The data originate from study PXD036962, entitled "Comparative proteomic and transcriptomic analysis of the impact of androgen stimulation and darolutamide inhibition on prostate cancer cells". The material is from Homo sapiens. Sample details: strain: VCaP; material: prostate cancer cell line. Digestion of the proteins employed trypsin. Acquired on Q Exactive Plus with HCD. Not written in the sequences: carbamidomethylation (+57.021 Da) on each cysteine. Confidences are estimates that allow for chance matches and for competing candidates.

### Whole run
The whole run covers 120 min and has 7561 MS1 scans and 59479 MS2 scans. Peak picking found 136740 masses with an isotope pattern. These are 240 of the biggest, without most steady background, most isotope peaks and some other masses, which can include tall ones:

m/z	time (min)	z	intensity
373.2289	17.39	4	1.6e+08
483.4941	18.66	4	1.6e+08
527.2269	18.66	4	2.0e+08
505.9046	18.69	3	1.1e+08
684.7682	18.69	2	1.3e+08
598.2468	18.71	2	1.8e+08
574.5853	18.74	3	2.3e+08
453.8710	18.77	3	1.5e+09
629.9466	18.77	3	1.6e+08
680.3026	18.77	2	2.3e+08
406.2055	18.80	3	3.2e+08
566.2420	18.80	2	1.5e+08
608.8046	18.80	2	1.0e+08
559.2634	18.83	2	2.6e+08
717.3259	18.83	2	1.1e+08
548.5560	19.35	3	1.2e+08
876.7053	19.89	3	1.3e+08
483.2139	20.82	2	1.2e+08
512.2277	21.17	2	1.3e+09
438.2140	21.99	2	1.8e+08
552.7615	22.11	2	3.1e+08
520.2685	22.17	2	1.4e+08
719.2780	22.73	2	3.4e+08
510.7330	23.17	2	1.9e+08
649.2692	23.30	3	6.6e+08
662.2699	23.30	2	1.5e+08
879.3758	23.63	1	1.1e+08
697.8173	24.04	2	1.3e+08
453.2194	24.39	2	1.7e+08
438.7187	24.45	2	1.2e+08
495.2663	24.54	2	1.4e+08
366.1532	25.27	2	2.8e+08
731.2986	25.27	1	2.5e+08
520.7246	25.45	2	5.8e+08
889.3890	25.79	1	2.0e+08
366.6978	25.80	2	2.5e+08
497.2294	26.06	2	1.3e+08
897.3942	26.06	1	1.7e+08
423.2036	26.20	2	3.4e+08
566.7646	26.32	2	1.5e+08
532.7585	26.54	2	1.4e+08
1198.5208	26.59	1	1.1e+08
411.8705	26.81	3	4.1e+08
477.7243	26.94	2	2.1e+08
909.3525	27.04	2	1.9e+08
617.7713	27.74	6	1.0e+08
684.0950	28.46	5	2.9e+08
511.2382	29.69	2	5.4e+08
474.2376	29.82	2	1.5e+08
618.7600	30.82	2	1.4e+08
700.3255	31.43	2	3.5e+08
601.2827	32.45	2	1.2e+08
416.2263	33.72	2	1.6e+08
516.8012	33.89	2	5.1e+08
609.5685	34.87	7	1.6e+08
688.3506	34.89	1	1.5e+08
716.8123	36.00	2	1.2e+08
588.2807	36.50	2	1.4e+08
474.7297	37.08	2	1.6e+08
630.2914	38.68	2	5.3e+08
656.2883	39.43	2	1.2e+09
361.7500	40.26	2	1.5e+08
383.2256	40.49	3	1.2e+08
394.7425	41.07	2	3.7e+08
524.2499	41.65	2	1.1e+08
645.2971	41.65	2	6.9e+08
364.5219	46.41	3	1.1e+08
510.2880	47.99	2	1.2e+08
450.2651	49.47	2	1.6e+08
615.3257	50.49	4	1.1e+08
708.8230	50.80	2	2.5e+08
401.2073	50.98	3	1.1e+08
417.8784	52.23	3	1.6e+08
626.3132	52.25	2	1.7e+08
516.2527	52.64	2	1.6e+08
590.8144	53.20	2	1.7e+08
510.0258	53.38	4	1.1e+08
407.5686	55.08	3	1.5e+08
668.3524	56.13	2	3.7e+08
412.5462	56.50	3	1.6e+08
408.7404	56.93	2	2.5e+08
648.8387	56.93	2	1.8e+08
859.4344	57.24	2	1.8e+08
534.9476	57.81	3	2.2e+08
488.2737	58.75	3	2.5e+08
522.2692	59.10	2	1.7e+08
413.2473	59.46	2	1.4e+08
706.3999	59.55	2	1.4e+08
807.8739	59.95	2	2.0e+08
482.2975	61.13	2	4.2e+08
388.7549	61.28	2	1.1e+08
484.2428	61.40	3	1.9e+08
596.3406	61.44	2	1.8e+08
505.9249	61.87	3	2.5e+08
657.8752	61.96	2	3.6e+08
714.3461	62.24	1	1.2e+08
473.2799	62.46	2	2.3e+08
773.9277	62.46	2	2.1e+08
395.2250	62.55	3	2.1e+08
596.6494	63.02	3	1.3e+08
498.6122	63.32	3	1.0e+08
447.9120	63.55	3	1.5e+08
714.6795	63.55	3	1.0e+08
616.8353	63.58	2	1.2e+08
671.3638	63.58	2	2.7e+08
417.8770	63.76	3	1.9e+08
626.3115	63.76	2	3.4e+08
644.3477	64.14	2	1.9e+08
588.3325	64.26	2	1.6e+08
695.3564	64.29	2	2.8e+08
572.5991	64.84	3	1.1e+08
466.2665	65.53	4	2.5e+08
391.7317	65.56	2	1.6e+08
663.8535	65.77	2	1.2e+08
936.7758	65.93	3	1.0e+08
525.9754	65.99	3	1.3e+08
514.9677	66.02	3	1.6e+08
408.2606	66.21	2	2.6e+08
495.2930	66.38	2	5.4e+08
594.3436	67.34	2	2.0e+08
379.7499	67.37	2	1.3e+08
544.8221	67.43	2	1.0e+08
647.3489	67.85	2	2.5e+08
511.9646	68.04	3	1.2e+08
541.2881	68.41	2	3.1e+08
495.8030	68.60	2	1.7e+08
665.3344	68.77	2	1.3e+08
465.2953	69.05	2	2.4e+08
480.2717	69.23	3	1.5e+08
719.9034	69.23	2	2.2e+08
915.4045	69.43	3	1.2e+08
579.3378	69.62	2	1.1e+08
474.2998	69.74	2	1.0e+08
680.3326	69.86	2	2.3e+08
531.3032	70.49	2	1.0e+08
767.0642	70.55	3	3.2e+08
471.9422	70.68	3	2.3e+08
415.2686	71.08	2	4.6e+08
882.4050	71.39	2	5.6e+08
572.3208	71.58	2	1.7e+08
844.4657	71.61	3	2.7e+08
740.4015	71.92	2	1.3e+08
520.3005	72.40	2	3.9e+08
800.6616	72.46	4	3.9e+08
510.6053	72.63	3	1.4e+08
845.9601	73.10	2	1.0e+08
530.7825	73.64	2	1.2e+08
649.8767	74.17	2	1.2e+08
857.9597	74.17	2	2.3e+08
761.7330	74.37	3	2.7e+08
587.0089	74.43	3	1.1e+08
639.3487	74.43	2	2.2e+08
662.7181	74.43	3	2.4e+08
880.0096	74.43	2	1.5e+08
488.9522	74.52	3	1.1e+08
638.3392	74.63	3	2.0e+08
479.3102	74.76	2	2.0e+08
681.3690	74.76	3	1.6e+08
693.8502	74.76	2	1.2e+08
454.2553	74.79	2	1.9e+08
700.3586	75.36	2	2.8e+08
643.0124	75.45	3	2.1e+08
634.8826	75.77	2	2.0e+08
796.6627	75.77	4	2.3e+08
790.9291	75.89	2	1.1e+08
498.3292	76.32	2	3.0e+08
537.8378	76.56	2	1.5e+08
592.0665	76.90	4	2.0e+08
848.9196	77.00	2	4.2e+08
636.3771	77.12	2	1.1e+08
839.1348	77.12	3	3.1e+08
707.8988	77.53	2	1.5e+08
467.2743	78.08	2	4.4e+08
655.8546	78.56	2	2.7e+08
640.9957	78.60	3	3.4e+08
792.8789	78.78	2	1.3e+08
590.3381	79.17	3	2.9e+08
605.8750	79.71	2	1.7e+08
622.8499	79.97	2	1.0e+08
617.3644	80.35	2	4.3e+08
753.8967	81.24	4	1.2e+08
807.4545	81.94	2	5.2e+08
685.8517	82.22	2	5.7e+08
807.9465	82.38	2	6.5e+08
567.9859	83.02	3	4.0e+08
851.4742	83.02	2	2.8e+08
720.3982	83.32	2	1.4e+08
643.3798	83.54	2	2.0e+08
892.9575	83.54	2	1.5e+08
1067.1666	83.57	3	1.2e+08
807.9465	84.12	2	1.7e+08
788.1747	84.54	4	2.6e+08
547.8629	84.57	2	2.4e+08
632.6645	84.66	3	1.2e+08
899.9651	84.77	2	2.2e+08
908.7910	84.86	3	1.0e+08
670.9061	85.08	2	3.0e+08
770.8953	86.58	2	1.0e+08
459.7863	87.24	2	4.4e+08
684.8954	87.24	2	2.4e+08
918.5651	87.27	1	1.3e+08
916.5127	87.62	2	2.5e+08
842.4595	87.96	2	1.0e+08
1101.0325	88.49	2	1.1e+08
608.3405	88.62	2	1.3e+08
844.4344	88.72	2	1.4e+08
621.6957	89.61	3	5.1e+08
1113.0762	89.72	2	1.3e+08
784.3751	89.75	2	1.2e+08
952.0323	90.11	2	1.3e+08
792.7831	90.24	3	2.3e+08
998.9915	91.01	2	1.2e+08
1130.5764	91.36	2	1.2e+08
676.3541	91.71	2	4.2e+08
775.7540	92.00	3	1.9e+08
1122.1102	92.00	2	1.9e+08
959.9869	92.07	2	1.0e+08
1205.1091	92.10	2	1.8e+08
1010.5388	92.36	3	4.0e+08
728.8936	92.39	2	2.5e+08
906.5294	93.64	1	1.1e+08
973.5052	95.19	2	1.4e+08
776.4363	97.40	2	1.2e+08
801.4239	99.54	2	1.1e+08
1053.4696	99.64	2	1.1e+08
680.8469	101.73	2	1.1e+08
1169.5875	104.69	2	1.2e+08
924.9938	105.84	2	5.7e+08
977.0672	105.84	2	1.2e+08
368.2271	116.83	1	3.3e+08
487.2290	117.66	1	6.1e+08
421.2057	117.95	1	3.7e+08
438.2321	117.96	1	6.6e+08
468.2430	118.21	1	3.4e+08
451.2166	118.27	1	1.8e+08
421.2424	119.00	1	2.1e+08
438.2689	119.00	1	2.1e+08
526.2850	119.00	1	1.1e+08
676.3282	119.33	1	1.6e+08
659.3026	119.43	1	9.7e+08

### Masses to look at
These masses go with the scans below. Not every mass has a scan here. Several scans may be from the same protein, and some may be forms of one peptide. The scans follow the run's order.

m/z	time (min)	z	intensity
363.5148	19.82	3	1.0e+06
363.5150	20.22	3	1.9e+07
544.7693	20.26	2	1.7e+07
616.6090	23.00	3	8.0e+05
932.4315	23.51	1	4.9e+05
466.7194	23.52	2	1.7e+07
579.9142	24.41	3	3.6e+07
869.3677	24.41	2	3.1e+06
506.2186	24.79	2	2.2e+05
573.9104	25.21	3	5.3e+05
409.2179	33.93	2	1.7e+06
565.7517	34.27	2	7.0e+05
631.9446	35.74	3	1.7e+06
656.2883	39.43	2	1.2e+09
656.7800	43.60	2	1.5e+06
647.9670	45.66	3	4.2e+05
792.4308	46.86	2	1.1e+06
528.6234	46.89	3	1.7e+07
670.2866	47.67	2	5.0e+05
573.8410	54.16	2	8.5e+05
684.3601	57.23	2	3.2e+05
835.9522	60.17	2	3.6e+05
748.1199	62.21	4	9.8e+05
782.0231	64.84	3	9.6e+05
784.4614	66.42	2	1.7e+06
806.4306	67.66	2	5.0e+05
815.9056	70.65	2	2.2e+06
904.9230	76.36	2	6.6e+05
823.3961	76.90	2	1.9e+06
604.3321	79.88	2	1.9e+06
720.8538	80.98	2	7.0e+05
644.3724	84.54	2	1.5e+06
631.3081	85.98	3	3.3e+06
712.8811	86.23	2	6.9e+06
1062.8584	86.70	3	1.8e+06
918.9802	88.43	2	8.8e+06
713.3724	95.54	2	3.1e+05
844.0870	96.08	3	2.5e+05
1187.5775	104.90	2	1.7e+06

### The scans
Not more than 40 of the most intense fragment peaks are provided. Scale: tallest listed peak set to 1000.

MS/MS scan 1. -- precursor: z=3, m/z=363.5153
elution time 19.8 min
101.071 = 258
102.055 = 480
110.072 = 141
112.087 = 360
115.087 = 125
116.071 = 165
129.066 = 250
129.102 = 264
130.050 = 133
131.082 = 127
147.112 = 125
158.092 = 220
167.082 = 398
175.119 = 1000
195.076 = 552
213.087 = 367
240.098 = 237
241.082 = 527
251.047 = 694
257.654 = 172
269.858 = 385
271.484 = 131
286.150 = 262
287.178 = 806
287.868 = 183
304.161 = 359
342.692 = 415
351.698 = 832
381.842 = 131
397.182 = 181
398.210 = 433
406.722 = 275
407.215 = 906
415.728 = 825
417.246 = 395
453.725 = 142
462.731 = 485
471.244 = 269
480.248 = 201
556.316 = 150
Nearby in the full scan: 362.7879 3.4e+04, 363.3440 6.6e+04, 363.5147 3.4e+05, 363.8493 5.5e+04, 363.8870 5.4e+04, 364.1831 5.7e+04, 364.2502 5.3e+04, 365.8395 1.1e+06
Annotation: y(1) +R 175.119; y(2) +E 304.161; y(3) +L 417.246; y(4)++ +R 287.178; y(5)++ +E 351.698; y(6)++ +Q 415.728; y(7)++ +E 480.248; y(1)-NH3 158.092; y(2)-H2O 286.150; y(4)-NH3 556.316; y(5)-H2O++ 342.692; y(6)-H2O++ 406.722; y(6)-NH3++ 407.215; y(7)-H2O++ 471.244; b(2)-H2O 241.082; a(1) 102.055; immonium Q 101.071; immonium R-NH3 112.087
Plausible peptides: {"EEQERLER": 0.99}

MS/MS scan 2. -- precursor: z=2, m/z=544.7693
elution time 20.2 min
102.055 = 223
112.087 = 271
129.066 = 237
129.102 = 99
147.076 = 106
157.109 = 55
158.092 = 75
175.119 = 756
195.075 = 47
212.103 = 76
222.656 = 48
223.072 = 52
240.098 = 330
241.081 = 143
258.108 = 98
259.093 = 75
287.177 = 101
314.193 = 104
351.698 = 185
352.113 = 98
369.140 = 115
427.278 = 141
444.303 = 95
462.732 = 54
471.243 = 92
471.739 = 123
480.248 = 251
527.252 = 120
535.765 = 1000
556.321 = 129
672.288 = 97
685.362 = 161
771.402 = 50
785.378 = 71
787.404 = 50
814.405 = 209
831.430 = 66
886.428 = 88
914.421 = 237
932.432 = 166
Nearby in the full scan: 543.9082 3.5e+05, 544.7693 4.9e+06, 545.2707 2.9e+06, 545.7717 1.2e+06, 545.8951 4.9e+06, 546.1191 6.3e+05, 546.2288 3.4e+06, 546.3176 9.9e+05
Annotation: y(1) +R 175.119; y(3) +LR 444.303; y(4)++ +E 287.177; y(5)++ +E 351.698; y(6) +E 831.430; y(7)++ +Q 480.248; b(2) +EQ 258.108; b(7) 914.421; y(1)-H2O 157.109; y(1)-NH3 158.092; y(2)-NH3 314.193; y(3)-NH3 427.278; y(4)-NH3 556.321; y(5)-NH3 685.362; y(6)-NH3 814.405; y(7)-H2O++ 471.243; y(7)-NH3++ 471.739; b(2)-H2O 240.098; b(2)-NH3 241.081; b(3)-H2O 369.140; a(1) 102.055; a(7) 886.428; precursor-H2O++ 535.765; int EE 259.093; immonium R-NH3 112.087
Plausible peptides: {"EQEEELRR": 0.90}

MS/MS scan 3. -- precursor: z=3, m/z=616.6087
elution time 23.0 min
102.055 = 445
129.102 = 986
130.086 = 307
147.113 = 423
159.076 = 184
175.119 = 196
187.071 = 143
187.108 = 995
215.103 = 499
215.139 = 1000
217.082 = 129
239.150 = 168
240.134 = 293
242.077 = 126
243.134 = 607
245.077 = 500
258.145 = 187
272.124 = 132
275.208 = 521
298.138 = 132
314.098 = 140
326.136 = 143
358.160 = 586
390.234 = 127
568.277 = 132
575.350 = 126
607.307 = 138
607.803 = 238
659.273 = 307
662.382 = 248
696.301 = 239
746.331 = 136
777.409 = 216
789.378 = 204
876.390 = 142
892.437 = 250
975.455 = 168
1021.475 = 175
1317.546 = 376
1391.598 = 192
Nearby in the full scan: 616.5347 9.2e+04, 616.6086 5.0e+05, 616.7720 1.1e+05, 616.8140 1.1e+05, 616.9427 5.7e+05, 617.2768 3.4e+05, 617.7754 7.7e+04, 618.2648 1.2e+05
Annotation: y(1) +K 147.113; y(2) +K 275.208; y(3) +D 390.234; y(5) +GK 575.350; y(6) +S 662.382; y(7) +D 777.409; y(8) +D 892.437; y(9) +E 1021.475; y(13) 1391.598; y(13)++ 696.301; b(2) +IE 243.134; b(3) +D 358.160; y(1)-H2O 129.102; y(1)-NH3 130.086; y(3)-NH3++ 187.108; y(12)-NH3 1317.546; y(12)-NH3++ 659.273; a(2) 215.139; int DV 215.103; int ED-CO 217.082; int GSD[Dehydrated] 242.077; int ED 245.077; int DVG 272.124; int SD[Dehydrated]E 314.098; immonium E 102.055
Plausible peptides: {"IEDVGSD[Dehydrated]EEDDSGKDKK": 0.55, "IEDVGS[Dehydrated]DEEDDSGKDKK": 0.20, "IEDVGSDE[Dehydrated]EDDSGKDKK": 0.15}

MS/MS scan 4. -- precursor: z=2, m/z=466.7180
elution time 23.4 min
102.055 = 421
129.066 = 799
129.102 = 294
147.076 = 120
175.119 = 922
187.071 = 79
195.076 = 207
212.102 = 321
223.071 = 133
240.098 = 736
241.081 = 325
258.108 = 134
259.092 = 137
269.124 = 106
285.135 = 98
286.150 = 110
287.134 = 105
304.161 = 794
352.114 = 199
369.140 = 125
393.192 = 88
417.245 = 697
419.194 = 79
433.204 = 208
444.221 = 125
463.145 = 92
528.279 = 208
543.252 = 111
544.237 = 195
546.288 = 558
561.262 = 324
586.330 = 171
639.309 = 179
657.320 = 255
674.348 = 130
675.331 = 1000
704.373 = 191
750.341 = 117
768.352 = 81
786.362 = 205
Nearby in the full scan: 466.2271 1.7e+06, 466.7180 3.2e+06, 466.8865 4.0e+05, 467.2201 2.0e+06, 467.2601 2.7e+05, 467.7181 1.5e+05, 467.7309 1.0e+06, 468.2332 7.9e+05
Annotation: y(1) +R 175.119; y(2) +E 304.161; y(3) +L 417.245; y(4) +E 546.288; y(5) +E 675.331; b(2) +EQ 258.108; y(2)-H2O 286.150; y(2)-NH3 287.134; y(4)-H2O 528.279; y(5)-H2O 657.320; y(6)-NH3 786.362; y(6)-H2O++ 393.192; b(2)-H2O 240.098; b(2)-NH3 241.081; b(3)-H2O 369.140; a(1) 102.055; int EE 259.092
Plausible peptides: {"EQEELER": 0.99}

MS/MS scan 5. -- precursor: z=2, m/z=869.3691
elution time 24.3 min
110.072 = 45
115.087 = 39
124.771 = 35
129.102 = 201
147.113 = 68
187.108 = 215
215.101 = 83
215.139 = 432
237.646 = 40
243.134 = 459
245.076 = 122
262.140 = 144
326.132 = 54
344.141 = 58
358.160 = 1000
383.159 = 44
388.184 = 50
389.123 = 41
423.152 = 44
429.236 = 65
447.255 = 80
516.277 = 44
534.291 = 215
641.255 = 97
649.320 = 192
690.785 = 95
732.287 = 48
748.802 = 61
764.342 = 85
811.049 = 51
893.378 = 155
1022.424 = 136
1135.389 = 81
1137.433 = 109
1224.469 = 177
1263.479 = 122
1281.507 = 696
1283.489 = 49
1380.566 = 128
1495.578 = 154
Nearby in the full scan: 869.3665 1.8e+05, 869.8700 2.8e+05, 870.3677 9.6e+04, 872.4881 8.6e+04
Annotation: y(1) +K 147.113; y(2) +D 262.140; y(4) +GK 447.255; y(5) +S 534.291; y(6) +D 649.320; y(7) +D 764.342; y(8) +E 893.378; y(9) +E 1022.424; y(10) +D 1137.433; y(11) +S 1224.469; y(12) +G 1281.507; y(12)++ 641.255; y(13) +V 1380.566; y(13)++ 690.785; y(14) +D 1495.578; b(2) +IE 243.134; b(3) +D 358.160; y(1)-H2O 129.102; y(5)-H2O 516.277; y(12)-H2O 1263.479; a(2) 215.139; int DV-CO 187.108; int DV 215.101; int ED 245.076; int EDV-H2O 326.132; int EDV 344.141; int DSGK 388.184
Plausible peptides: {"IEDVGSDEEDDSGKDK": 0.99}

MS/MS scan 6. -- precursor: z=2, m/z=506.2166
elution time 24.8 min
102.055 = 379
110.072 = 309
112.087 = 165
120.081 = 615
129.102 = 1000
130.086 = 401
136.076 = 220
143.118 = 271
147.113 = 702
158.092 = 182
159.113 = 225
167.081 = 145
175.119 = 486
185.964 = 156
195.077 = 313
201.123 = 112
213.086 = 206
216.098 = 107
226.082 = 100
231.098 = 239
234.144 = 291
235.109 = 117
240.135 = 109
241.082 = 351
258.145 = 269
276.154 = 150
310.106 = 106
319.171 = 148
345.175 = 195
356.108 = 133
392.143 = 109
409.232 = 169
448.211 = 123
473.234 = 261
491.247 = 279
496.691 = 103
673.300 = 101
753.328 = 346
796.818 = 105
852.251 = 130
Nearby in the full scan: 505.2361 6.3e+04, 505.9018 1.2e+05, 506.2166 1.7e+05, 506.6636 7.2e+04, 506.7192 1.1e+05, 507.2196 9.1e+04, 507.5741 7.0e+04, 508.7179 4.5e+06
Annotation: y(1) +K 147.113; y(2) +S 234.144; y(4) +EQ 491.247; y(6) +DF 753.328; y(1)-H2O 129.102; y(1)-NH3 130.086; y(3)-NH3 345.175; y(4)-H2O 473.234; b(2)-H2O 241.082; b(3)-H2O 356.108; a(1) 102.055; a(2) 231.098; int QS 216.098; int EDF 392.143; immonium F 120.081
Plausible peptides: {"EEDFEQSK": 0.99}

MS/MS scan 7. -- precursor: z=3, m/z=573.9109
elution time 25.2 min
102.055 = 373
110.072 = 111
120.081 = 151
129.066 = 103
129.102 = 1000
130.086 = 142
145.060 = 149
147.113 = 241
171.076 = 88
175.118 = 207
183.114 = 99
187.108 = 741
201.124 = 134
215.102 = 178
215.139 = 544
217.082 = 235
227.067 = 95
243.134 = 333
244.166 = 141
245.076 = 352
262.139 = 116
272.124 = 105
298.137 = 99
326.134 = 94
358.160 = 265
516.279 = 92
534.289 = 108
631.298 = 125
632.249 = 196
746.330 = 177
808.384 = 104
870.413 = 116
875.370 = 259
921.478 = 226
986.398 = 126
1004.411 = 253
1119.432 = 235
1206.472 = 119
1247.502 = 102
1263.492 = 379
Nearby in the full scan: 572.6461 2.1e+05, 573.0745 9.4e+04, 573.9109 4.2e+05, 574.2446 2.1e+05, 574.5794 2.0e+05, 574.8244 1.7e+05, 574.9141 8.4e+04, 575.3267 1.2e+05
Against scan 5, the neutral mass is about 18.01 Da lighter. Recurring here: scan 5's b(2), b(3), y(1), y(2) and y(5). Shifted by that mass: that scan's y(6) to 631.298, y(7) to 746.330, y(8) to 875.370, y(9) to 1004.411, y(10) to 1119.432.
Annotation: y(1) +K 147.113; y(2) +D 262.139; y(5) +SGK 534.289; y(6) +D[Dehydrated] 631.298; y(7) +D 746.330; y(8) +E 875.370; y(9) +E 1004.411; y(10) +D 1119.432; y(11) +S 1206.472; y(12) +G 1263.492; y(12)++ 632.249; b(2) +IE 243.134; b(3) +D 358.160; y(1)-H2O 129.102; y(1)-NH3 130.086; y(3)-NH3++ 187.108; y(5)-H2O 516.279; y(9)-H2O 986.398; a(2) 215.139; int GS 145.060; int DV 215.102; int ED-CO 217.082; int ED-H2O 227.067; int ED 245.076; int DVG 272.124; immonium E 102.055
Plausible peptides: {"IEDVGSDEEDD[Dehydrated]SGKDK": 0.70, "IEDVGSDEEDDS[Dehydrated]GKDK": 0.10, "IEDVGSDEED[Dehydrated]DSGKDK": 0.05}

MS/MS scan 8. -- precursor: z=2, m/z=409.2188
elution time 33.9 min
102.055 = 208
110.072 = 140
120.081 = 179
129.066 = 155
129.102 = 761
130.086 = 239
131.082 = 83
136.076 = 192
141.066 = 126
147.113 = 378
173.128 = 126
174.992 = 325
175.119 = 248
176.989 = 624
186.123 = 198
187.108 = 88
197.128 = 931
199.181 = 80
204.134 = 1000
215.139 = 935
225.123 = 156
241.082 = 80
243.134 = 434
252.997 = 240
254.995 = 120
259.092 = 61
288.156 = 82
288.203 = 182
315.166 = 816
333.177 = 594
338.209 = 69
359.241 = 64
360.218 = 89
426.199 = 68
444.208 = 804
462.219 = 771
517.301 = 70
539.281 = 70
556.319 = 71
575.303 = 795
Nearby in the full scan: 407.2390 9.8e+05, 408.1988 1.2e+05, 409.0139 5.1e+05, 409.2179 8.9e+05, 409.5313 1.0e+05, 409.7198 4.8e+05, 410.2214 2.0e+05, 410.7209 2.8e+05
Annotation: y(1) +K 147.113; y(2) +G 204.134; y(3) +E 333.177; y(4) +E 462.219; y(5) +L 575.303; y(5)++ 288.156; b(2) +EL 243.134; y(1)-H2O 129.102; y(1)-NH3 130.086; y(2)-H2O 186.123; y(2)-NH3 187.108; y(3)-H2O 315.166; y(4)-H2O 444.208; b(2)-H2O 225.123; b(3)-H2O 338.209; a(1) 102.055; a(2) 215.139; int EE-H2O 241.082; int EE 259.092
Plausible peptides: {"ELLEEGK": 0.99}

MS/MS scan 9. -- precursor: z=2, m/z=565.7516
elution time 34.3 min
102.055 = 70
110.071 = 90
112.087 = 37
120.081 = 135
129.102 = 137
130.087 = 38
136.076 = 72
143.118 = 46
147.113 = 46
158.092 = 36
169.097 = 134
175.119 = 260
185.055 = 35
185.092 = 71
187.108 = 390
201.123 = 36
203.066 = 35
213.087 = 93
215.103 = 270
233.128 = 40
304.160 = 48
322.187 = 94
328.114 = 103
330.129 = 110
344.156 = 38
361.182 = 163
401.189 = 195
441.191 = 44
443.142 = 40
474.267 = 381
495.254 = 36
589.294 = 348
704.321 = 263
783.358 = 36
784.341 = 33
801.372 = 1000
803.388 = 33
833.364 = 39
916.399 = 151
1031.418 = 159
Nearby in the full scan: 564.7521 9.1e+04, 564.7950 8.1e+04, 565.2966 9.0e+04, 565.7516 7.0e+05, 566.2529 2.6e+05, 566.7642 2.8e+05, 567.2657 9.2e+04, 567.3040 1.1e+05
Annotation: y(1) +R 175.119; y(2) +E 304.160; y(3) +G 361.182; y(4) +L 474.267; y(5) +D 589.294; y(6) +D 704.321; y(7) +P 801.372; y(7)++ 401.189; y(8) +D 916.399; y(9) +D 1031.418; b(2) +VD 215.103; b(3) +D 330.129; y(1)-NH3 158.092; y(3)-NH3 344.156; y(7)-H2O 783.358; y(7)-NH3 784.341; a(2) 187.108; int DP-CO 185.092; int DP 213.087; int DDP 328.114; int DDPD 443.142; immonium E 102.055; immonium R-NH3 112.087
Plausible peptides: {"VDDPDDLGER": 0.99}

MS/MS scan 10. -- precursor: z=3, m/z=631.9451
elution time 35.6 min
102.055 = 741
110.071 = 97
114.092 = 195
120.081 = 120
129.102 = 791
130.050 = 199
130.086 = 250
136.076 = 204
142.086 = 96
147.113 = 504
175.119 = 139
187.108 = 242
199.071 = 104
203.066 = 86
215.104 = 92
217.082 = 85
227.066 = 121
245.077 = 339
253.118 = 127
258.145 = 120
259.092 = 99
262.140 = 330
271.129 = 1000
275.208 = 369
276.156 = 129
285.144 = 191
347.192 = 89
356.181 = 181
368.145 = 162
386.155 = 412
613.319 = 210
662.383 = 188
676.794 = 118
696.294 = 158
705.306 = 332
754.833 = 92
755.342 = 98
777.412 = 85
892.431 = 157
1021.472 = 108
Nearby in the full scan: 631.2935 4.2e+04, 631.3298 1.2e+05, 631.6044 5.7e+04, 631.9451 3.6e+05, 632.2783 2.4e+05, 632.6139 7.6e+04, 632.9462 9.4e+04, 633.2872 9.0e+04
Annotation: y(1) +K 147.113; y(2) +K 275.208; y(6) 662.383; y(7) +D 777.412; y(8) +D 892.431; y(9) +E 1021.472; y(12)++ +SDE 676.794; y(13)++ +G 705.306; y(14)++ +V 754.833; b(1) +[Formyl]-I 142.086; b(2) +E 271.129; b(3) +D 386.155; y(1)-H2O 129.102; y(1)-NH3 130.086; y(3)-NH3++ 187.108; y(13)-H2O++ 696.294; b(2)-H2O 253.118; b(3)-H2O 368.145; a(1) 114.092; int SD 203.066; int DV 215.104; int ED-CO 217.082; int ED-H2O 227.066; int ED 245.077; int EE 259.092; immonium E 102.055
Plausible peptides: {"[Formyl]-IEDVGSDEEDDSGKDKK": 0.85}

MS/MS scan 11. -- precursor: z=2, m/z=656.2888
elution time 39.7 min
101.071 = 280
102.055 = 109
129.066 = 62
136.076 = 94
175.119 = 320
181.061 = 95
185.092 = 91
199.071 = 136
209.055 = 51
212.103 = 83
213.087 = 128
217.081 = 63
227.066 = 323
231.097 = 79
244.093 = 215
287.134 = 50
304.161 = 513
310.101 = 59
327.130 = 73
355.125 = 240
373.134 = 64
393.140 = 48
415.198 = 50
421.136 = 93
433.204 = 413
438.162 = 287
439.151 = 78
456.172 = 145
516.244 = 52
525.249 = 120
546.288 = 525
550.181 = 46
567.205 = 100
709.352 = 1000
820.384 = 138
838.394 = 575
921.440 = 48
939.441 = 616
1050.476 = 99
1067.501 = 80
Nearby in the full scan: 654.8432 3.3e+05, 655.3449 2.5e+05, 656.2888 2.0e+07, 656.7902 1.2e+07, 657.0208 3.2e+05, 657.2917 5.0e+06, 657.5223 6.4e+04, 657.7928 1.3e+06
Annotation: y(1) +R 175.119; y(2) +E 304.161; y(3) +E 433.204; y(4) +L 546.288; y(5) +Y 709.352; y(6) +E 838.394; y(7) +T 939.441; y(8) +Q 1067.501; b(3) +EDQ 373.134; y(2)-NH3 287.134; y(3)-H2O 415.198; y(6)-H2O 820.384; y(7)-H2O 921.440; y(8)-NH3 1050.476; y(8)-H2O++ 525.249; b(2)-H2O 227.066; b(3)-H2O 355.125; b(4)-H2O 456.172; a(1) 102.055; a(2) 217.081; int TE-H2O 213.087; int TE 231.097; int DQ 244.093; immonium Q 101.071; immonium Y 136.076
Plausible peptides: {"EDQTEYLEER": 0.99}

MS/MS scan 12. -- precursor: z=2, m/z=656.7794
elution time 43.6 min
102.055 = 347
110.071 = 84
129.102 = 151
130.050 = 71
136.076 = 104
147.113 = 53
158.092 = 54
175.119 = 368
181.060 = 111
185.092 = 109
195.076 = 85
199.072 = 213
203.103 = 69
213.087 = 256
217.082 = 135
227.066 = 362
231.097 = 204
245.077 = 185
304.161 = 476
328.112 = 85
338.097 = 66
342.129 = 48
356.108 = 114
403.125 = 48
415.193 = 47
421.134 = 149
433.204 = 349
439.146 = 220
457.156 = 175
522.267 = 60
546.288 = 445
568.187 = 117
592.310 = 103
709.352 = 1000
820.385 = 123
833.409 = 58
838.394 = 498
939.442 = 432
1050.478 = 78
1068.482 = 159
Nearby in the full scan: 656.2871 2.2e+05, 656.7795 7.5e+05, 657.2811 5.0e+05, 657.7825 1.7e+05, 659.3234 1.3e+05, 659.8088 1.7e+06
Against scan 11, the neutral mass is about 0.98 Da heavier. Recurring here: that scan's y(1), y(2), y(3), y(4), y(5), y(6) and y(7). Moved by the same mass: scan 11's y(8) to 1068.482.
Annotation: y(1) +R 175.119; y(2) +E 304.161; y(3) +E 433.204; y(4) +L 546.288; y(5) +Y 709.352; y(6) +E 838.394; y(7) +T 939.442; y(8) +Q[Deamidated] 1068.482; b(2) +ED 245.077; y(1)-NH3 158.092; y(3)-H2O 415.193; y(6)-H2O 820.385; y(8)-H2O 1050.478; b(2)-H2O 227.066; b(3)-H2O 356.108; b(4)-H2O 457.156; a(1) 102.055; a(2) 217.082; int Q[Deamidated]T-CO 203.103; int Q[Deamidated]T-H2O 213.087; int Q[Deamidated]T 231.097; immonium Y 136.076
Plausible peptides: {"EDQ[Deamidated]TEYLEER": 0.99}

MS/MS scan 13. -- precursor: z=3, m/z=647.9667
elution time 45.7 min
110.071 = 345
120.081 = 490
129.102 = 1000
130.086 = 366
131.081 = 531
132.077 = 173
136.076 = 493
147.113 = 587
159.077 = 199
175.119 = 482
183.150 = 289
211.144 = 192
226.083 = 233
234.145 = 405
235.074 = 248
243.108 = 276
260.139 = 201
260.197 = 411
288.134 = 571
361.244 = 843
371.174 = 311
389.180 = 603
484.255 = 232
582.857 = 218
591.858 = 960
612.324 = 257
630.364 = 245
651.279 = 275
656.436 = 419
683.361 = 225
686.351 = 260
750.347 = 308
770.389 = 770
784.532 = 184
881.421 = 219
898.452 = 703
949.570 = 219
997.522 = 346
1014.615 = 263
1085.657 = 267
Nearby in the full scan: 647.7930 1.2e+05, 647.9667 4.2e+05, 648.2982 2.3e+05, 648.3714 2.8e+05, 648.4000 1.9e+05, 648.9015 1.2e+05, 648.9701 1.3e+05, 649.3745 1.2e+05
Annotation: y(1) +R 175.119; y(5) 612.324; y(6) +A 683.361; y(7) +S 770.389; y(8) +Q 898.452; y(9) +V 997.522; b(2) +SA 159.077; y(8)-NH3 881.421; a(2) 131.081; immonium H 110.071; immonium F 120.081; immonium Y 136.076
Plausible peptides: {"SANQFYSM[Oxidation]VQSANSHVR": 0.80, "SANNFYSM[Oxidation]IQSANSHVR": 0.05}
Likely also present: LPATEKPVLLSK (2+), giving y(1) 147.113; b(2) 211.144; y(2) 234.145; y(6) 656.436; y(7) 784.532; b(9) 949.570; y(10) 1085.657

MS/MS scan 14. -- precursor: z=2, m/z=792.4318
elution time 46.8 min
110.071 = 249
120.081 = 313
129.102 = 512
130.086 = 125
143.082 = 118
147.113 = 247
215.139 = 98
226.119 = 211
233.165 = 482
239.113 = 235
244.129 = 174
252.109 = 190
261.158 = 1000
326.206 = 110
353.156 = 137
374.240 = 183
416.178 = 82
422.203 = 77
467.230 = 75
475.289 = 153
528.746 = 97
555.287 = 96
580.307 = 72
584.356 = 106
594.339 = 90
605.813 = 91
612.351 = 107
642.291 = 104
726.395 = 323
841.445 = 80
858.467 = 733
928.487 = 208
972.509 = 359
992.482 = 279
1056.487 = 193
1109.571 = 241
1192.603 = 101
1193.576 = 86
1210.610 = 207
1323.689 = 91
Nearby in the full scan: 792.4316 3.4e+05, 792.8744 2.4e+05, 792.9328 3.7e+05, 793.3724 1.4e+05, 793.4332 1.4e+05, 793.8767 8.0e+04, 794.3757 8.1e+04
Annotation: y(1) +K 147.113; y(8) 858.467; y(9) +N 972.509; b(2) +FL 261.158; b(3) +I 374.240; b(4) +T 475.289; b(5) +H 612.351; b(6) +N 726.395; b(10) 1109.571; b(10)++ 555.287; b(11) +T 1210.610; b(11)++ 605.813; b(12) +L 1323.689; y(1)-H2O 129.102; y(1)-NH3 130.086; y(2)-NH3 244.129; y(8)-NH3 841.445; b(5)-H2O 594.339; b(11)-H2O 1192.603; b(11)-NH3 1193.576; a(2) 233.165; a(5) 584.356; int IT 215.139; int TH 239.113; int HN 252.109; int THN 353.156; immonium H 110.071; immonium F 120.081
Plausible peptides: {"FLITHNPTNATLNK": 0.99}

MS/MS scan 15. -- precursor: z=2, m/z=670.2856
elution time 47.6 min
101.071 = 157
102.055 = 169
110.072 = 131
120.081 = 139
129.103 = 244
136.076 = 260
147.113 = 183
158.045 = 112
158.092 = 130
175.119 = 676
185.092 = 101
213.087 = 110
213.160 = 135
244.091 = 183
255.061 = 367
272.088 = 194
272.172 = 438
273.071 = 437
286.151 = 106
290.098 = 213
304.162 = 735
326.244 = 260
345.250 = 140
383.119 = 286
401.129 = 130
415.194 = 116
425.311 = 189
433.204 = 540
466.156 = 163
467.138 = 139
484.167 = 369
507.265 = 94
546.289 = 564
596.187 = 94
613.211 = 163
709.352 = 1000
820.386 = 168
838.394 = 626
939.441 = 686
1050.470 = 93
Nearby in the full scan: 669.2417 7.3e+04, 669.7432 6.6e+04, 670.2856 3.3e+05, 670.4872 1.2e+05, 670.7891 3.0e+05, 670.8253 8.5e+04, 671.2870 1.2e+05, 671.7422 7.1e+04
Compared with scan 11, the neutral mass is about 27.99 Da heavier. Shared peaks include that scan's y(1), y(2), y(3), y(4), y(5), y(6) and y(7). Shifted by that mass: scan 11's b(3) to 401.129.
Annotation: y(1) +R 175.119; y(2) +E 304.162; y(3) +E 433.204; y(4) +L 546.289; y(5) +Y 709.352; y(6) +E 838.394; y(7) +T 939.441; b(1) +[Formyl]-E 158.045; b(2) +D 273.071; b(3) +Q 401.129; y(1)-NH3 158.092; y(2)-H2O 286.151; y(3)-H2O 415.194; y(6)-H2O 820.386; y(8)-NH3 1050.470; b(2)-H2O 255.061; b(3)-H2O 383.119; b(4)-H2O 484.167; b(5)-H2O 613.211; int DQ 244.091; immonium Q 101.071; immonium E 102.055; immonium Y 136.076
Plausible peptides: {"[Formyl]-EDQTEYLEER": 0.90}

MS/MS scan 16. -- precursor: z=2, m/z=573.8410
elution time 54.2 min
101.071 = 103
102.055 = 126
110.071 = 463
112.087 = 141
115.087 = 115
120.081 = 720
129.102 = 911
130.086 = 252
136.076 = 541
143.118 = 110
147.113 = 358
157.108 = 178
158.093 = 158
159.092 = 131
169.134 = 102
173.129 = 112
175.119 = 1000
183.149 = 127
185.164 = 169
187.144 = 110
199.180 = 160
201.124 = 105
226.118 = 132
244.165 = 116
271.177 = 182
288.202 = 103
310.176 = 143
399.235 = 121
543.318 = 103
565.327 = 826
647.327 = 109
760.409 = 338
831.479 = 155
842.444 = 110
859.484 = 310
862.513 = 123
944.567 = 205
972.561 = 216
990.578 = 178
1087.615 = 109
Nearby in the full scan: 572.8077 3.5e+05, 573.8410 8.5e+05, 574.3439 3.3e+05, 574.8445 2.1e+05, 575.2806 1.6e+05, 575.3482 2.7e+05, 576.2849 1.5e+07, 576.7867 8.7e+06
Annotation: y(1) +R 175.119; y(2) +L 288.202; y(7) 862.513; y(8) +Q 990.578; b(5) 647.327; b(6) +L 760.409; b(7) +V 859.484; b(8) +L 972.561; y(1)-H2O 157.108; y(1)-NH3 158.093; y(2)-NH3 271.177; b(7)-NH3 842.444; a(7) 831.479; a(8) 944.567; precursor-NH3++ 565.327; immonium Q 101.071; immonium R-NH3 112.087; immonium F 120.081
Plausible peptides: {"RQNTFLVLR": 0.99}

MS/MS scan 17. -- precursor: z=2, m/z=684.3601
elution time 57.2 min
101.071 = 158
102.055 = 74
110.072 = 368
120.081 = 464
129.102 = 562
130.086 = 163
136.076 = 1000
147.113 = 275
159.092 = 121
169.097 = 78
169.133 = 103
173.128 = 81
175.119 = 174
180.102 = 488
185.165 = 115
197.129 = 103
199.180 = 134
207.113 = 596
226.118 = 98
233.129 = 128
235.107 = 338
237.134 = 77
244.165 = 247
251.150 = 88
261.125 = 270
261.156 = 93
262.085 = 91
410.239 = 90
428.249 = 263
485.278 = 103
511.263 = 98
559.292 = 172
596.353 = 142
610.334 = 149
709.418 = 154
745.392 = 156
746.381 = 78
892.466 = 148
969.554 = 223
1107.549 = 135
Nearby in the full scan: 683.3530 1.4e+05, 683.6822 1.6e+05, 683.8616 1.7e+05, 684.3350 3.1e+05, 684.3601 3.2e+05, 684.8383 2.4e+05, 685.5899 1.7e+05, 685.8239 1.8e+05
Annotation: y(1) +K 147.113; y(2) +N 261.156; y(5) +HVV 596.353; y(8) +PYI 969.554; y(8)++ 485.278; b(2) +SF 235.107; y(1)-H2O 129.102; y(1)-NH3 130.086; a(2) 207.113; int YP-CO 233.129; int HV 237.134; int IH 251.150; int YP 261.125; int PYIH 511.263; int PYIHV 610.334; immonium H 110.072; immonium F 120.081; immonium Y 136.076
Plausible peptides: {"SFYPYIHVVNK with an M+1 precursor": 0.99}

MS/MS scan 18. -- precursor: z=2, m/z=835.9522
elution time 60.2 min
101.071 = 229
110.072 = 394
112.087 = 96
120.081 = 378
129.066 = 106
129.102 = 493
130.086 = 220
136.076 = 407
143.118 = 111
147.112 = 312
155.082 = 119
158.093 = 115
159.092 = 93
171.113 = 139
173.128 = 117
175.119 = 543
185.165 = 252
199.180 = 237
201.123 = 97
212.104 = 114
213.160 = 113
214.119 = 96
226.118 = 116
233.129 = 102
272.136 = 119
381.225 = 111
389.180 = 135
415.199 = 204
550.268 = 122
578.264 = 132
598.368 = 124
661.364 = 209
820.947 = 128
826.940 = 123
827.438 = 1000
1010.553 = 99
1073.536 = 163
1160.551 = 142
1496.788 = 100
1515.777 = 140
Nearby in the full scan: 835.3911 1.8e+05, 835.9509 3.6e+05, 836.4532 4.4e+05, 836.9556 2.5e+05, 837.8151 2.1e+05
Annotation: y(1) +R 175.119; y(6) 661.364; y(9) +PWE 1073.536; b(5) 598.368; b(13) 1496.788; y(1)-NH3 158.093; y(2)-NH3 272.136; b(3)-NH3 381.225; precursor-H2O++ 826.940; precursor-NH3++ 827.438; immonium Q 101.071; immonium R-NH3 112.087; immonium W 159.092
Plausible peptides: {"RLQLSPWESSVVNR": 0.90}

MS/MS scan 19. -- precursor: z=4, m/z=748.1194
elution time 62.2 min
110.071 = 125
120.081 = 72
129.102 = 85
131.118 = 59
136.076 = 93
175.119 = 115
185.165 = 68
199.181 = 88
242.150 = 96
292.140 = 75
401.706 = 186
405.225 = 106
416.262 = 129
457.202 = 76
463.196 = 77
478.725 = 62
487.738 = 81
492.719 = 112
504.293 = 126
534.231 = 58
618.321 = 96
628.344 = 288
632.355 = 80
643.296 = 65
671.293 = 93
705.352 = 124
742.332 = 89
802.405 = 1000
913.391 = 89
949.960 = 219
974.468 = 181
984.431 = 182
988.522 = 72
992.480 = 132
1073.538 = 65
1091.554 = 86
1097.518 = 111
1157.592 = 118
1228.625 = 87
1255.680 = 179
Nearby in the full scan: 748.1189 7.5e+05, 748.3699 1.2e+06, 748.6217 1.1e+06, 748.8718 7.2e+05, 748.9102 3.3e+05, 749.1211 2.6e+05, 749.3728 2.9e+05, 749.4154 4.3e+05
Annotation: y(1) +R 175.119; y(3) +QI 416.262; y(5) +SD 618.321; y(6) +S 705.352; y(7) +P 802.405; y(7)++ 401.706; y(11) 1157.592; y(12) +A 1228.625; y(17)++ 949.960; b(3) +GPH 292.140; b(4) +L 405.225; b(5) +V 504.293; b(6) +Q 632.355; b(10) 992.480; b(11) +V 1091.554; b(10)-H2O 974.468; b(10)-H2O++ 487.738; b(11)-H2O 1073.538; int QI 242.150; int PFW[Dioxidation] 463.196; int PFW[Dioxidation]A 534.231; int PFW[Dioxidation]AH 671.293; int PFW[Dioxidation]AHA 742.332; immonium H 110.071; immonium F 120.081
Plausible peptides: {"GPHLVQSDGTVPFW[Dioxidation]AHAGNAIPSSDQIR": 0.35}

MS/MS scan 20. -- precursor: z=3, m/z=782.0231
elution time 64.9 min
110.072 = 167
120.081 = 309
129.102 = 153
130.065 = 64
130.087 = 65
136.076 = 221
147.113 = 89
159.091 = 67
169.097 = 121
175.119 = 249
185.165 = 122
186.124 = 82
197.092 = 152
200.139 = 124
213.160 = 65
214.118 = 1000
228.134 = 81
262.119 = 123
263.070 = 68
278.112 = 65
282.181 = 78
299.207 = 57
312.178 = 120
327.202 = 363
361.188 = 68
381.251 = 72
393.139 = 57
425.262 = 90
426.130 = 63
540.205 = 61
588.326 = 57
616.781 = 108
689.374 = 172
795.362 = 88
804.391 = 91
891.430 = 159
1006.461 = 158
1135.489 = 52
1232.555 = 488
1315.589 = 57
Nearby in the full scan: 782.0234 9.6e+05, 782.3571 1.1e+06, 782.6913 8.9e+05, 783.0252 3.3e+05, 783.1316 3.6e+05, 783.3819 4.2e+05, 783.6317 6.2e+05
Annotation: y(1) +R 175.119; y(2) +H 312.178; y(3) +L 425.262; y(4) +Y 588.326; y(5) +T 689.374; y(7) +SD 891.430; y(8) +D 1006.461; y(10) +PE 1232.555; y(10)++ 616.781; b(2) +VN 214.118; b(3) +I 327.202; y(11)-CH4SO 1315.589; b(2)-NH3 197.092; a(2) 186.124; a(3) 299.207; int IV-CO 185.165; int NI-CO 200.139; int IV 213.160; int NI 228.134; int FN 262.119; int DM[Oxidation] 263.070; int NY 278.112; int VFN 361.188; int NYD 393.139; int YDM[Oxidation] 426.130; int FNYD 540.205; immonium H 110.072; immonium F 120.081; immonium Y 136.076
Plausible peptides: {"VNIVFNYDM[Oxidation]PEDSDTYLHR": 0.99}

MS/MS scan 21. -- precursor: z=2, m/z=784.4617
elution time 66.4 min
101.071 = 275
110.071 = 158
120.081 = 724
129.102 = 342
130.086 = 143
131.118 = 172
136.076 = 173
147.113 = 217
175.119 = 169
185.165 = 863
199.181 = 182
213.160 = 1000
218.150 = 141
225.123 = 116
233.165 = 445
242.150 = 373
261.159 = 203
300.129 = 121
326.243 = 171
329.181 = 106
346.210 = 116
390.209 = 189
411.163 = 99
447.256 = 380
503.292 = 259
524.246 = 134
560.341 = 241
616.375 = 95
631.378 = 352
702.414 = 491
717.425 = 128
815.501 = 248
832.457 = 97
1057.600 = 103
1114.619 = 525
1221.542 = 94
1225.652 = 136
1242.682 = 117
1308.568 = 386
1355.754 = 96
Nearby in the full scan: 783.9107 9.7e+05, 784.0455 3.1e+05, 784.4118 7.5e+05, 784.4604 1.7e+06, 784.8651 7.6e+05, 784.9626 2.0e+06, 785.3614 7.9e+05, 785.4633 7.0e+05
Annotation: y(1) +K 147.113; y(2) +A 218.150; y(3) +Q 346.210; y(4) +T 447.256; y(5) +L 560.341; y(6) +A 631.378; y(7) +A 702.414; y(8) +L 815.501; y(10) +NQ 1057.600; y(11) +G 1114.619; y(12) +Q 1242.682; y(13) +L 1355.754; b(2) +IV 213.160; b(3) +L 326.243; y(1)-H2O 129.102; y(1)-NH3 130.086; y(3)-NH3 329.181; y(12)-NH3 1225.652; a(2) 185.165; int LQ 242.150; int QGN 300.129; immonium Q 101.071
Plausible peptides: {"IVLQGNQLAALTQAK": 0.99}

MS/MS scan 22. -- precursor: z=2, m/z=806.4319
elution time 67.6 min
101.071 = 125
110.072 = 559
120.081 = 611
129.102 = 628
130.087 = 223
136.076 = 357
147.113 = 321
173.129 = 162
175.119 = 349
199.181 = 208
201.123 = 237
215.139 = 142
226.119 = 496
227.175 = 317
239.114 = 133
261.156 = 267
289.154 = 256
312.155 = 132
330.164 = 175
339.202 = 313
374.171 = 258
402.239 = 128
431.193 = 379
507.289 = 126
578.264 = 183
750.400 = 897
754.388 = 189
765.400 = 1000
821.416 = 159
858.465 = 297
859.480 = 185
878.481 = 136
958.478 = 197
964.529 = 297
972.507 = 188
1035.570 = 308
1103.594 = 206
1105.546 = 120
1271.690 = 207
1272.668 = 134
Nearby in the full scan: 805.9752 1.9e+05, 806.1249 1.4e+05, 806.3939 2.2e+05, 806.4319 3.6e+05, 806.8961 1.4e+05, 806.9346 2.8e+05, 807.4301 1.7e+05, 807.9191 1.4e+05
Annotation: none
Plausible peptides: no confident match

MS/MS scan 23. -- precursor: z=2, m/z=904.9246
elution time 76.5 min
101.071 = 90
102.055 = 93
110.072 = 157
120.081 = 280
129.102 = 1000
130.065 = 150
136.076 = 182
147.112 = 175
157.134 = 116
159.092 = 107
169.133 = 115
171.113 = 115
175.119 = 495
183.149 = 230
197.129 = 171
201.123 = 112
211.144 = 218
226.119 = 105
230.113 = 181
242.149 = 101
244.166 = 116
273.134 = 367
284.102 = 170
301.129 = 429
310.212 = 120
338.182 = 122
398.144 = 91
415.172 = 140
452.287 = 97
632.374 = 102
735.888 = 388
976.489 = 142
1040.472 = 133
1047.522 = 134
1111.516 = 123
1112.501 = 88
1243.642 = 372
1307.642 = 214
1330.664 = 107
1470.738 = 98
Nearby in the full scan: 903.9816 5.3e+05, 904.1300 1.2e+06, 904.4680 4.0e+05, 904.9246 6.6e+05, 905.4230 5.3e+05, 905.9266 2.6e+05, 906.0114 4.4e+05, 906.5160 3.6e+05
Annotation: y(1) +R 175.119; y(8) 1040.472; y(9) +A 1111.516; y(11) +PV 1307.642; b(2) +NW 301.129; b(3) +N 415.172; y(8)-CH4SO 976.489; y(9)-CH4SO 1047.522; y(11)-CH4SO 1243.642; y(12)-CH4SO 1330.664; b(2)-NH3 284.102; b(3)-NH3 398.144; a(2) 273.134; immonium Q 101.071; immonium E 102.055; immonium F 120.081; immonium W 159.092
Plausible peptides: {"NWNSPVANFIM[Oxidation]ESQR": 0.90}

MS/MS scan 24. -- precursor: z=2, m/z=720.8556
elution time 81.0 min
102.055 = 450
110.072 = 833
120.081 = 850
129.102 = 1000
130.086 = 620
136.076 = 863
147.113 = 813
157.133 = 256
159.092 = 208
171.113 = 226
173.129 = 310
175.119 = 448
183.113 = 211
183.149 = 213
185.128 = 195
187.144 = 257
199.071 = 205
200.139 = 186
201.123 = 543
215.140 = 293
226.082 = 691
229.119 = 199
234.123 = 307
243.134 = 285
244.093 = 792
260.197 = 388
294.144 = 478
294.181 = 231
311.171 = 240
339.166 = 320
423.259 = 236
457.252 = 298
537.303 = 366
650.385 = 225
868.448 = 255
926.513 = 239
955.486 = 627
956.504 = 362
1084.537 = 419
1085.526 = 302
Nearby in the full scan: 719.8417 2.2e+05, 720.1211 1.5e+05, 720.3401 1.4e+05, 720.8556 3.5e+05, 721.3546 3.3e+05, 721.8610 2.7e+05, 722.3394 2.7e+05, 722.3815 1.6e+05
Annotation: y(1) +K 147.113; y(2) +L 260.197; y(3) +Y 423.259; y(4) +N 537.303; y(5) +L 650.385; y(6) +W[Dioxidation] 868.448; y(7) +S 955.486; y(8) +E 1084.537; b(2) +EN 244.093; y(1)-H2O 129.102; y(1)-NH3 130.086; b(2)-H2O 226.082; b(3)-H2O 339.166; a(1) 102.055; int LE-CO 215.140; int LE 243.134; immonium Y 136.076; immonium W 159.092
Plausible peptides: {"ENLESW[Dioxidation]LNYLK": 0.90}

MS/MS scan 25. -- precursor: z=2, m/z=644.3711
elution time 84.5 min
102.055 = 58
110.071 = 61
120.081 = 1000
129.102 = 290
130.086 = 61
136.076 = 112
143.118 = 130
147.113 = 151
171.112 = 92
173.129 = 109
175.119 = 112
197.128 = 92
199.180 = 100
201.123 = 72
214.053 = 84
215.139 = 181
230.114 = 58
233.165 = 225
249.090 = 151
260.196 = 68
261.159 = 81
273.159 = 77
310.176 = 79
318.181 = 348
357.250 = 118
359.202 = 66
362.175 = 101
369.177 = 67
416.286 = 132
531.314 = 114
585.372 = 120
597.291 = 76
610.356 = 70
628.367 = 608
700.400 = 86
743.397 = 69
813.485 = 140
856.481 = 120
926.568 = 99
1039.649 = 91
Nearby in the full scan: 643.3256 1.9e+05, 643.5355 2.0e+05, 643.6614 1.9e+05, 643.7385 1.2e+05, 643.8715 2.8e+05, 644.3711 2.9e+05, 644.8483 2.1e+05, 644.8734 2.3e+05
Annotation: y(1) +R 175.119; y(3) +PS 359.202; y(5) +IL 585.372; y(6) +D 700.400; y(7) +L 813.485; y(8) +L 926.568; y(9) +L 1039.649; b(2) +TM[Oxidation] 249.090; b(3) +L 362.175
Plausible peptides: {"TM[Oxidation]LLLDILPSR": 0.99}

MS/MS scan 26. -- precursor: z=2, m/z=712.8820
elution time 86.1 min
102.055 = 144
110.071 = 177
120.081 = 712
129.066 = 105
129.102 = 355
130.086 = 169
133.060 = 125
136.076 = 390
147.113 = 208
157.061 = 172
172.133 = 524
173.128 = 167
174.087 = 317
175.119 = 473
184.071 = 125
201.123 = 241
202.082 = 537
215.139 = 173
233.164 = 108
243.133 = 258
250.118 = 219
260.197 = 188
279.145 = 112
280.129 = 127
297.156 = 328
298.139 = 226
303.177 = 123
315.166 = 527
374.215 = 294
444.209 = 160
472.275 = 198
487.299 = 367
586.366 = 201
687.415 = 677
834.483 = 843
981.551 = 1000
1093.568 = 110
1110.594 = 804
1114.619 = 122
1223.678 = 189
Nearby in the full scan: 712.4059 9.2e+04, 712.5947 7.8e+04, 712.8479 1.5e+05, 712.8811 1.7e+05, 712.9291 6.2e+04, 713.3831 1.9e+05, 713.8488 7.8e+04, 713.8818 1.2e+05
Annotation: y(1) +R 175.119; y(2) +Q 303.177; y(3) +A 374.215; y(4) +L 487.299; y(5) +V 586.366; y(6) +T 687.415; y(7) +F 834.483; y(8) +F 981.551; y(9) +E 1110.594; y(10) +L 1223.678; b(2) +NS 202.082; b(3) +L 315.166; b(4) +E 444.209; y(9)-NH3 1093.568; b(2)-H2O 184.071; b(3)-H2O 297.156; b(3)-NH3 298.139; a(2) 174.087; int SL-CO 173.128; int SL 201.123; int LE-CO 215.139; int LE 243.133; immonium E 102.055; immonium F 120.081
Plausible peptides: {"NSLEFFTVLAQR": 0.99}

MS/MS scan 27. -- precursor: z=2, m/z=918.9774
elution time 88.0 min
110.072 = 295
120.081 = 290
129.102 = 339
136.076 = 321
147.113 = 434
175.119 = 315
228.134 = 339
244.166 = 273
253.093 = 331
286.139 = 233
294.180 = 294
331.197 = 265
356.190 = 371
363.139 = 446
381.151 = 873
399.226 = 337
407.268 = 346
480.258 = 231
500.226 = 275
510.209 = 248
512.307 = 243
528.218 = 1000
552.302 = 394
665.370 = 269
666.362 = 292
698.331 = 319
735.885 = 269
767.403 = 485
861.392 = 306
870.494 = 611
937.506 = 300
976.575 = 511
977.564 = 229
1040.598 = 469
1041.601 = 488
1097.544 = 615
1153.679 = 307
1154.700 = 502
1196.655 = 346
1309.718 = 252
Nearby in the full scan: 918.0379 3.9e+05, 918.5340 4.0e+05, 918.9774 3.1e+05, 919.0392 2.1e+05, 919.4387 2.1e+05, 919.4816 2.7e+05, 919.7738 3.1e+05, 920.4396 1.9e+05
Annotation: y(1) +K 147.113; y(4) +YLE 552.302; y(8) 976.575; y(10) +GY 1196.655; b(2) +[Formyl]-HS 253.093; b(3) +Q 381.151; b(4) +F 528.218; b(6) +IG 698.331; b(7) +Y 861.392; y(1)-H2O 129.102; b(3)-H2O 363.139; b(4)-H2O 510.209; a(4) 500.226; immonium H 110.072; immonium F 120.081; immonium Y 136.076
Plausible peptides: {"[Formyl]-HSQFIGYPITLYLEK": 0.45, "[Formyl]-HSQFLGYPITLYLEK": 0.30, "HS[Formyl]QFIGYPITLYLEK": 0.10}

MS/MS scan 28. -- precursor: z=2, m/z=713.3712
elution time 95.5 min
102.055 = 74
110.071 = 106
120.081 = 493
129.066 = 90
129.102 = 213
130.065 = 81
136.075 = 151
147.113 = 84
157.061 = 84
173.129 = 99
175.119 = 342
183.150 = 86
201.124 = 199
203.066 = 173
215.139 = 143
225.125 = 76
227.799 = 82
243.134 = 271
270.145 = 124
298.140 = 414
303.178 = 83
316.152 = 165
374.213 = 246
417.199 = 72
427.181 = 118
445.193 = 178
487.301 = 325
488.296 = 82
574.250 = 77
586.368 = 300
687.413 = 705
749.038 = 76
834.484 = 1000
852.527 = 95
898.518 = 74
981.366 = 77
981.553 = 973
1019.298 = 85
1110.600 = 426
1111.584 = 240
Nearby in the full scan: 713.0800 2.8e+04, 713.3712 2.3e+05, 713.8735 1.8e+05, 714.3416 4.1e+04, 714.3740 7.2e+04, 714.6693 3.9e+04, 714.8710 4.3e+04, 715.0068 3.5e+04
Compared with scan 26, the neutral mass is about 0.98 Da heavier. The peaks in common include that scan's y(2), y(3), y(4), y(5), y(6), y(7), y(8) and y(9). Shifted by that mass: that scan's b(2) to 203.066, b(3) to 316.152, b(4) to 445.193.
Annotation: y(1) +R 175.119; y(2) +Q 303.178; y(3) +A 374.213; y(4) +L 487.301; y(5) +V 586.368; y(6) +T 687.413; y(7) +F 834.484; y(8) +F 981.553; y(9) +E 1110.600; b(2) +N[Deamidated]S 203.066; b(3) +L 316.152; b(4) +E 445.193; b(3)-H2O 298.140; b(4)-H2O 427.181; b(5)-H2O 574.250; a(4) 417.199; int SL-CO 173.129; int SL 201.124; int LE-CO 215.139; int LE-H2O 225.125; int LE 243.134; immonium E 102.055; immonium F 120.081
Plausible peptides: {"N[Deamidated]SLEFFTVLAQR": 0.99}

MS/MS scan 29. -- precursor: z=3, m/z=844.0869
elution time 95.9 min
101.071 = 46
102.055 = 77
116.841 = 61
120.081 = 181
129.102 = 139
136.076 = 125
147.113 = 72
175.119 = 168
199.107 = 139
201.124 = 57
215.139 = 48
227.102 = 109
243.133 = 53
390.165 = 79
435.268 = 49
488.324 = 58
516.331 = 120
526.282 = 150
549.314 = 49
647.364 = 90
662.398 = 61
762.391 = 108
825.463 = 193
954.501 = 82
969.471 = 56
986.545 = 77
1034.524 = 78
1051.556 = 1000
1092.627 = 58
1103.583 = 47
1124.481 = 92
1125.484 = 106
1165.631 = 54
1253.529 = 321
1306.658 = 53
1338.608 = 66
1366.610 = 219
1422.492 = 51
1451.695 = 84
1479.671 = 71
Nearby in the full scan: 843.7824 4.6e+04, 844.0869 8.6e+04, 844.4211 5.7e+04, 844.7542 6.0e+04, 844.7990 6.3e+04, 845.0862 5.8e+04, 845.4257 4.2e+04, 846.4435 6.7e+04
Annotation: y(1) +R 175.119; y(3) +FI 435.268; y(4) +N 549.314; y(5) +L 662.398; y(6) +Y 825.463; y(7) +E 954.501; y(8) +P 1051.556; y(8)++ 526.282; b(4) 516.331; b(5) +M 647.364; b(6) +D 762.391; b(9) +SCD 1124.481; b(10) +E 1253.529; b(11) +L 1366.610; y(8)-NH3 1034.524; b(2)-NH3++ 120.081; a(11) 1338.608; int PE-CO 199.107; int EL-CO 215.139; int PE 227.102; int EL 243.133; int PEY 390.165; immonium E 102.055; immonium Y 136.076; b(9) isotope 1125.484
Plausible peptides: {"RVFIMDSCDELIPEYLNFIR": 0.99}

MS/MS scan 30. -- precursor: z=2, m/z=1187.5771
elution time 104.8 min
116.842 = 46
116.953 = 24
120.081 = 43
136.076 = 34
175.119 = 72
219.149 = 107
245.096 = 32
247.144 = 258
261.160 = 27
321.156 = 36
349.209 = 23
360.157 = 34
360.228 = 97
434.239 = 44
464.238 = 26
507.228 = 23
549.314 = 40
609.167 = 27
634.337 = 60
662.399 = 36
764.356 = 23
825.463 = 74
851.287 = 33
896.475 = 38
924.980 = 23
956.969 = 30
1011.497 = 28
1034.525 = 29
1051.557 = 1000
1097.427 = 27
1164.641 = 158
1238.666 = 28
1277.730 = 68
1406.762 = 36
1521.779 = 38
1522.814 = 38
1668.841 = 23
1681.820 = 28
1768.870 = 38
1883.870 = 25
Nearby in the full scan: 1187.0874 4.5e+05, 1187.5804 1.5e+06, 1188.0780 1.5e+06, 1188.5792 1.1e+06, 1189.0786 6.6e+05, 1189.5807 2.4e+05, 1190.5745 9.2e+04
Compared with scan 29, this peptide measures about 156.10 Da lighter. The peaks in common include that scan's y(1), y(4), y(5), y(6) and y(8). Moved by the same mass: scan 29's b(4) to 360.228 (b(3) here), b(10) to 1097.427 (b(9) here).
Annotation: y(1) +R 175.119; y(4) +NFI 549.314; y(5) +L 662.399; y(6) +Y 825.463; y(8) +PE 1051.557; y(9) +I 1164.641; y(10) +L 1277.730; y(11) +E 1406.762; y(13) +CD 1681.820; y(14) +S 1768.870; y(15) +D 1883.870; b(2) +VF 247.144; b(3) +I 360.228; b(9) 1097.427; y(8)-NH3 1034.525; a(2) 219.149; int FI 261.160; int IMD 360.157; int FIMD 507.228; int PEYLNF 764.356; immonium F 120.081; immonium Y 136.076
Plausible peptides: {"VFIMDSCDELIPEYLNFIR": 0.99}

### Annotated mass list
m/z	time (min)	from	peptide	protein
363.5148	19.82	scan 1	EEQERLER	MAP7
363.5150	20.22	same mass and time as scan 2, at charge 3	EQEEELRR	HDGFL2
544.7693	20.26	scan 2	EQEEELRR	HDGFL2
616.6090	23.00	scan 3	IEDVGSD[Dehydrated]EEDDSGKDKK (site uncertain)	HSP90AB1 (or a close relative)
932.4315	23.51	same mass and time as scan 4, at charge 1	EQEELER	MAP7 (or a close relative)
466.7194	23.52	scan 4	EQEELER	MAP7 (or a close relative)
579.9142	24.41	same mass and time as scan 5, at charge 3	IEDVGSDEEDDSGKDK	HSP90AB1 (or a close relative)
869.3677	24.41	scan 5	IEDVGSDEEDDSGKDK	HSP90AB1 (or a close relative)
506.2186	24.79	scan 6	EEDFEQSK	TCF20
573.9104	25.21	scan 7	IEDVGSDEEDD[Dehydrated]SGKDK (site uncertain)	HSP90AB1 (or a close relative)
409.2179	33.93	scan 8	ELLEEGK	LENG1
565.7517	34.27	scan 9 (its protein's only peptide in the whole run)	VDDPDDLGER	MFAP3 (rests on one peptide)
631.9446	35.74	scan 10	[Formyl]-IEDVGSDEEDDSGKDKK	HSP90AB1 (or a close relative)
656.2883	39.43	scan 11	EDQTEYLEER	HSP90AB1 (or a close relative)
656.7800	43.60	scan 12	EDQ[Deamidated]TEYLEER	HSP90AB1 (or a close relative)
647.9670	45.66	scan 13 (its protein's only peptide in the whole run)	SANQFYSM[Oxidation]VQSANSHVR (uncertain)	ENOX1, if the peptide is right (rests on one peptide)
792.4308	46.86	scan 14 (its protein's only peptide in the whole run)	FLITHNPTNATLNK	PTP4A1 (or a close relative) (rests on one peptide)
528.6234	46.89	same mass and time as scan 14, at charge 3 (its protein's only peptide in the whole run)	FLITHNPTNATLNK	PTP4A1 (or a close relative) (rests on one peptide)
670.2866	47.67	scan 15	[Formyl]-EDQTEYLEER	HSP90AB1 (or a close relative)
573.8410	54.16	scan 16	RQNTFLVLR	DARS2
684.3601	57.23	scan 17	SFYPYIHVVNK with an M+1 precursor	TCF20
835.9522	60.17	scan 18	RLQLSPWESSVVNR	MAP7
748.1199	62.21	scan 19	GPHLVQSDGTVPFW[Dioxidation]AHAGNAIPSSDQIR (only a guess)	LMAN1, if the peptide is right
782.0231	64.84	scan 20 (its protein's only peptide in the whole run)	VNIVFNYDM[Oxidation]PEDSDTYLHR	DDX39A (rests on one peptide)
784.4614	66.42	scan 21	IVLQGNQLAALTQAK	CHD8
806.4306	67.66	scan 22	no label	-
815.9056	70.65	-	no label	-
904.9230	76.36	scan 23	NWNSPVANFIM[Oxidation]ESQR	DARS2
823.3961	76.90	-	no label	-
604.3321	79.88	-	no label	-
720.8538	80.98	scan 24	ENLESW[Dioxidation]LNYLK	GNL3
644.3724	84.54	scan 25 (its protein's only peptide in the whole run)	TM[Oxidation]LLLDILPSR	CRADD (rests on one peptide)
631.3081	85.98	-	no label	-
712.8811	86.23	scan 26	NSLEFFTVLAQR	GNL3
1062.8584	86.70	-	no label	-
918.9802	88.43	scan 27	[Formyl]-HSQFIGYPITLYLEK (site uncertain)	HSP90AB1 (or a close relative)
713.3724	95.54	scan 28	N[Deamidated]SLEFFTVLAQR	GNL3
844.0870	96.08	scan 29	RVFIMDSCDELIPEYLNFIR	HSP90AB1
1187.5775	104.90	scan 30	VFIMDSCDELIPEYLNFIR	HSP90AB1

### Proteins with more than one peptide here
- Scans 1, 4 and 18: 3 peptides of Ensconsin (MAP7, Q14244). These scans cover residues 215-228, 503-509 and 592-599 of its 749 residues. 1 of the peptides could also come from a close relative.
- Scans 3, 5, 7, 10, 11, 12, 15, 27, 29 and 30: 6 peptides of Heat shock protein HSP 90-beta (HSP90AB1, P08238). These scans cover residues 187-196, 205-219, 250-266 and 359-378 of its 724 residues. 4 of the peptides could also come from a close relative.
- Scans 6 and 17: 2 peptides of Transcription factor 20 (TCF20, Q9UGU0). These scans cover residues 930-937 and 1630-1640 of its 1960 residues.
- Scans 16 and 23: 2 peptides of Aspartate--tRNA ligase, mitochondrial (DARS2, Q6PI48). These scans cover residues 76-84 and 409-423 of its 645 residues.
- Scans 24, 26 and 28: 2 peptides of Guanine nucleotide-binding protein-like 3 (GNL3, Q9BVP2). These scans cover residues 186-196 and 360-371 of its 549 residues.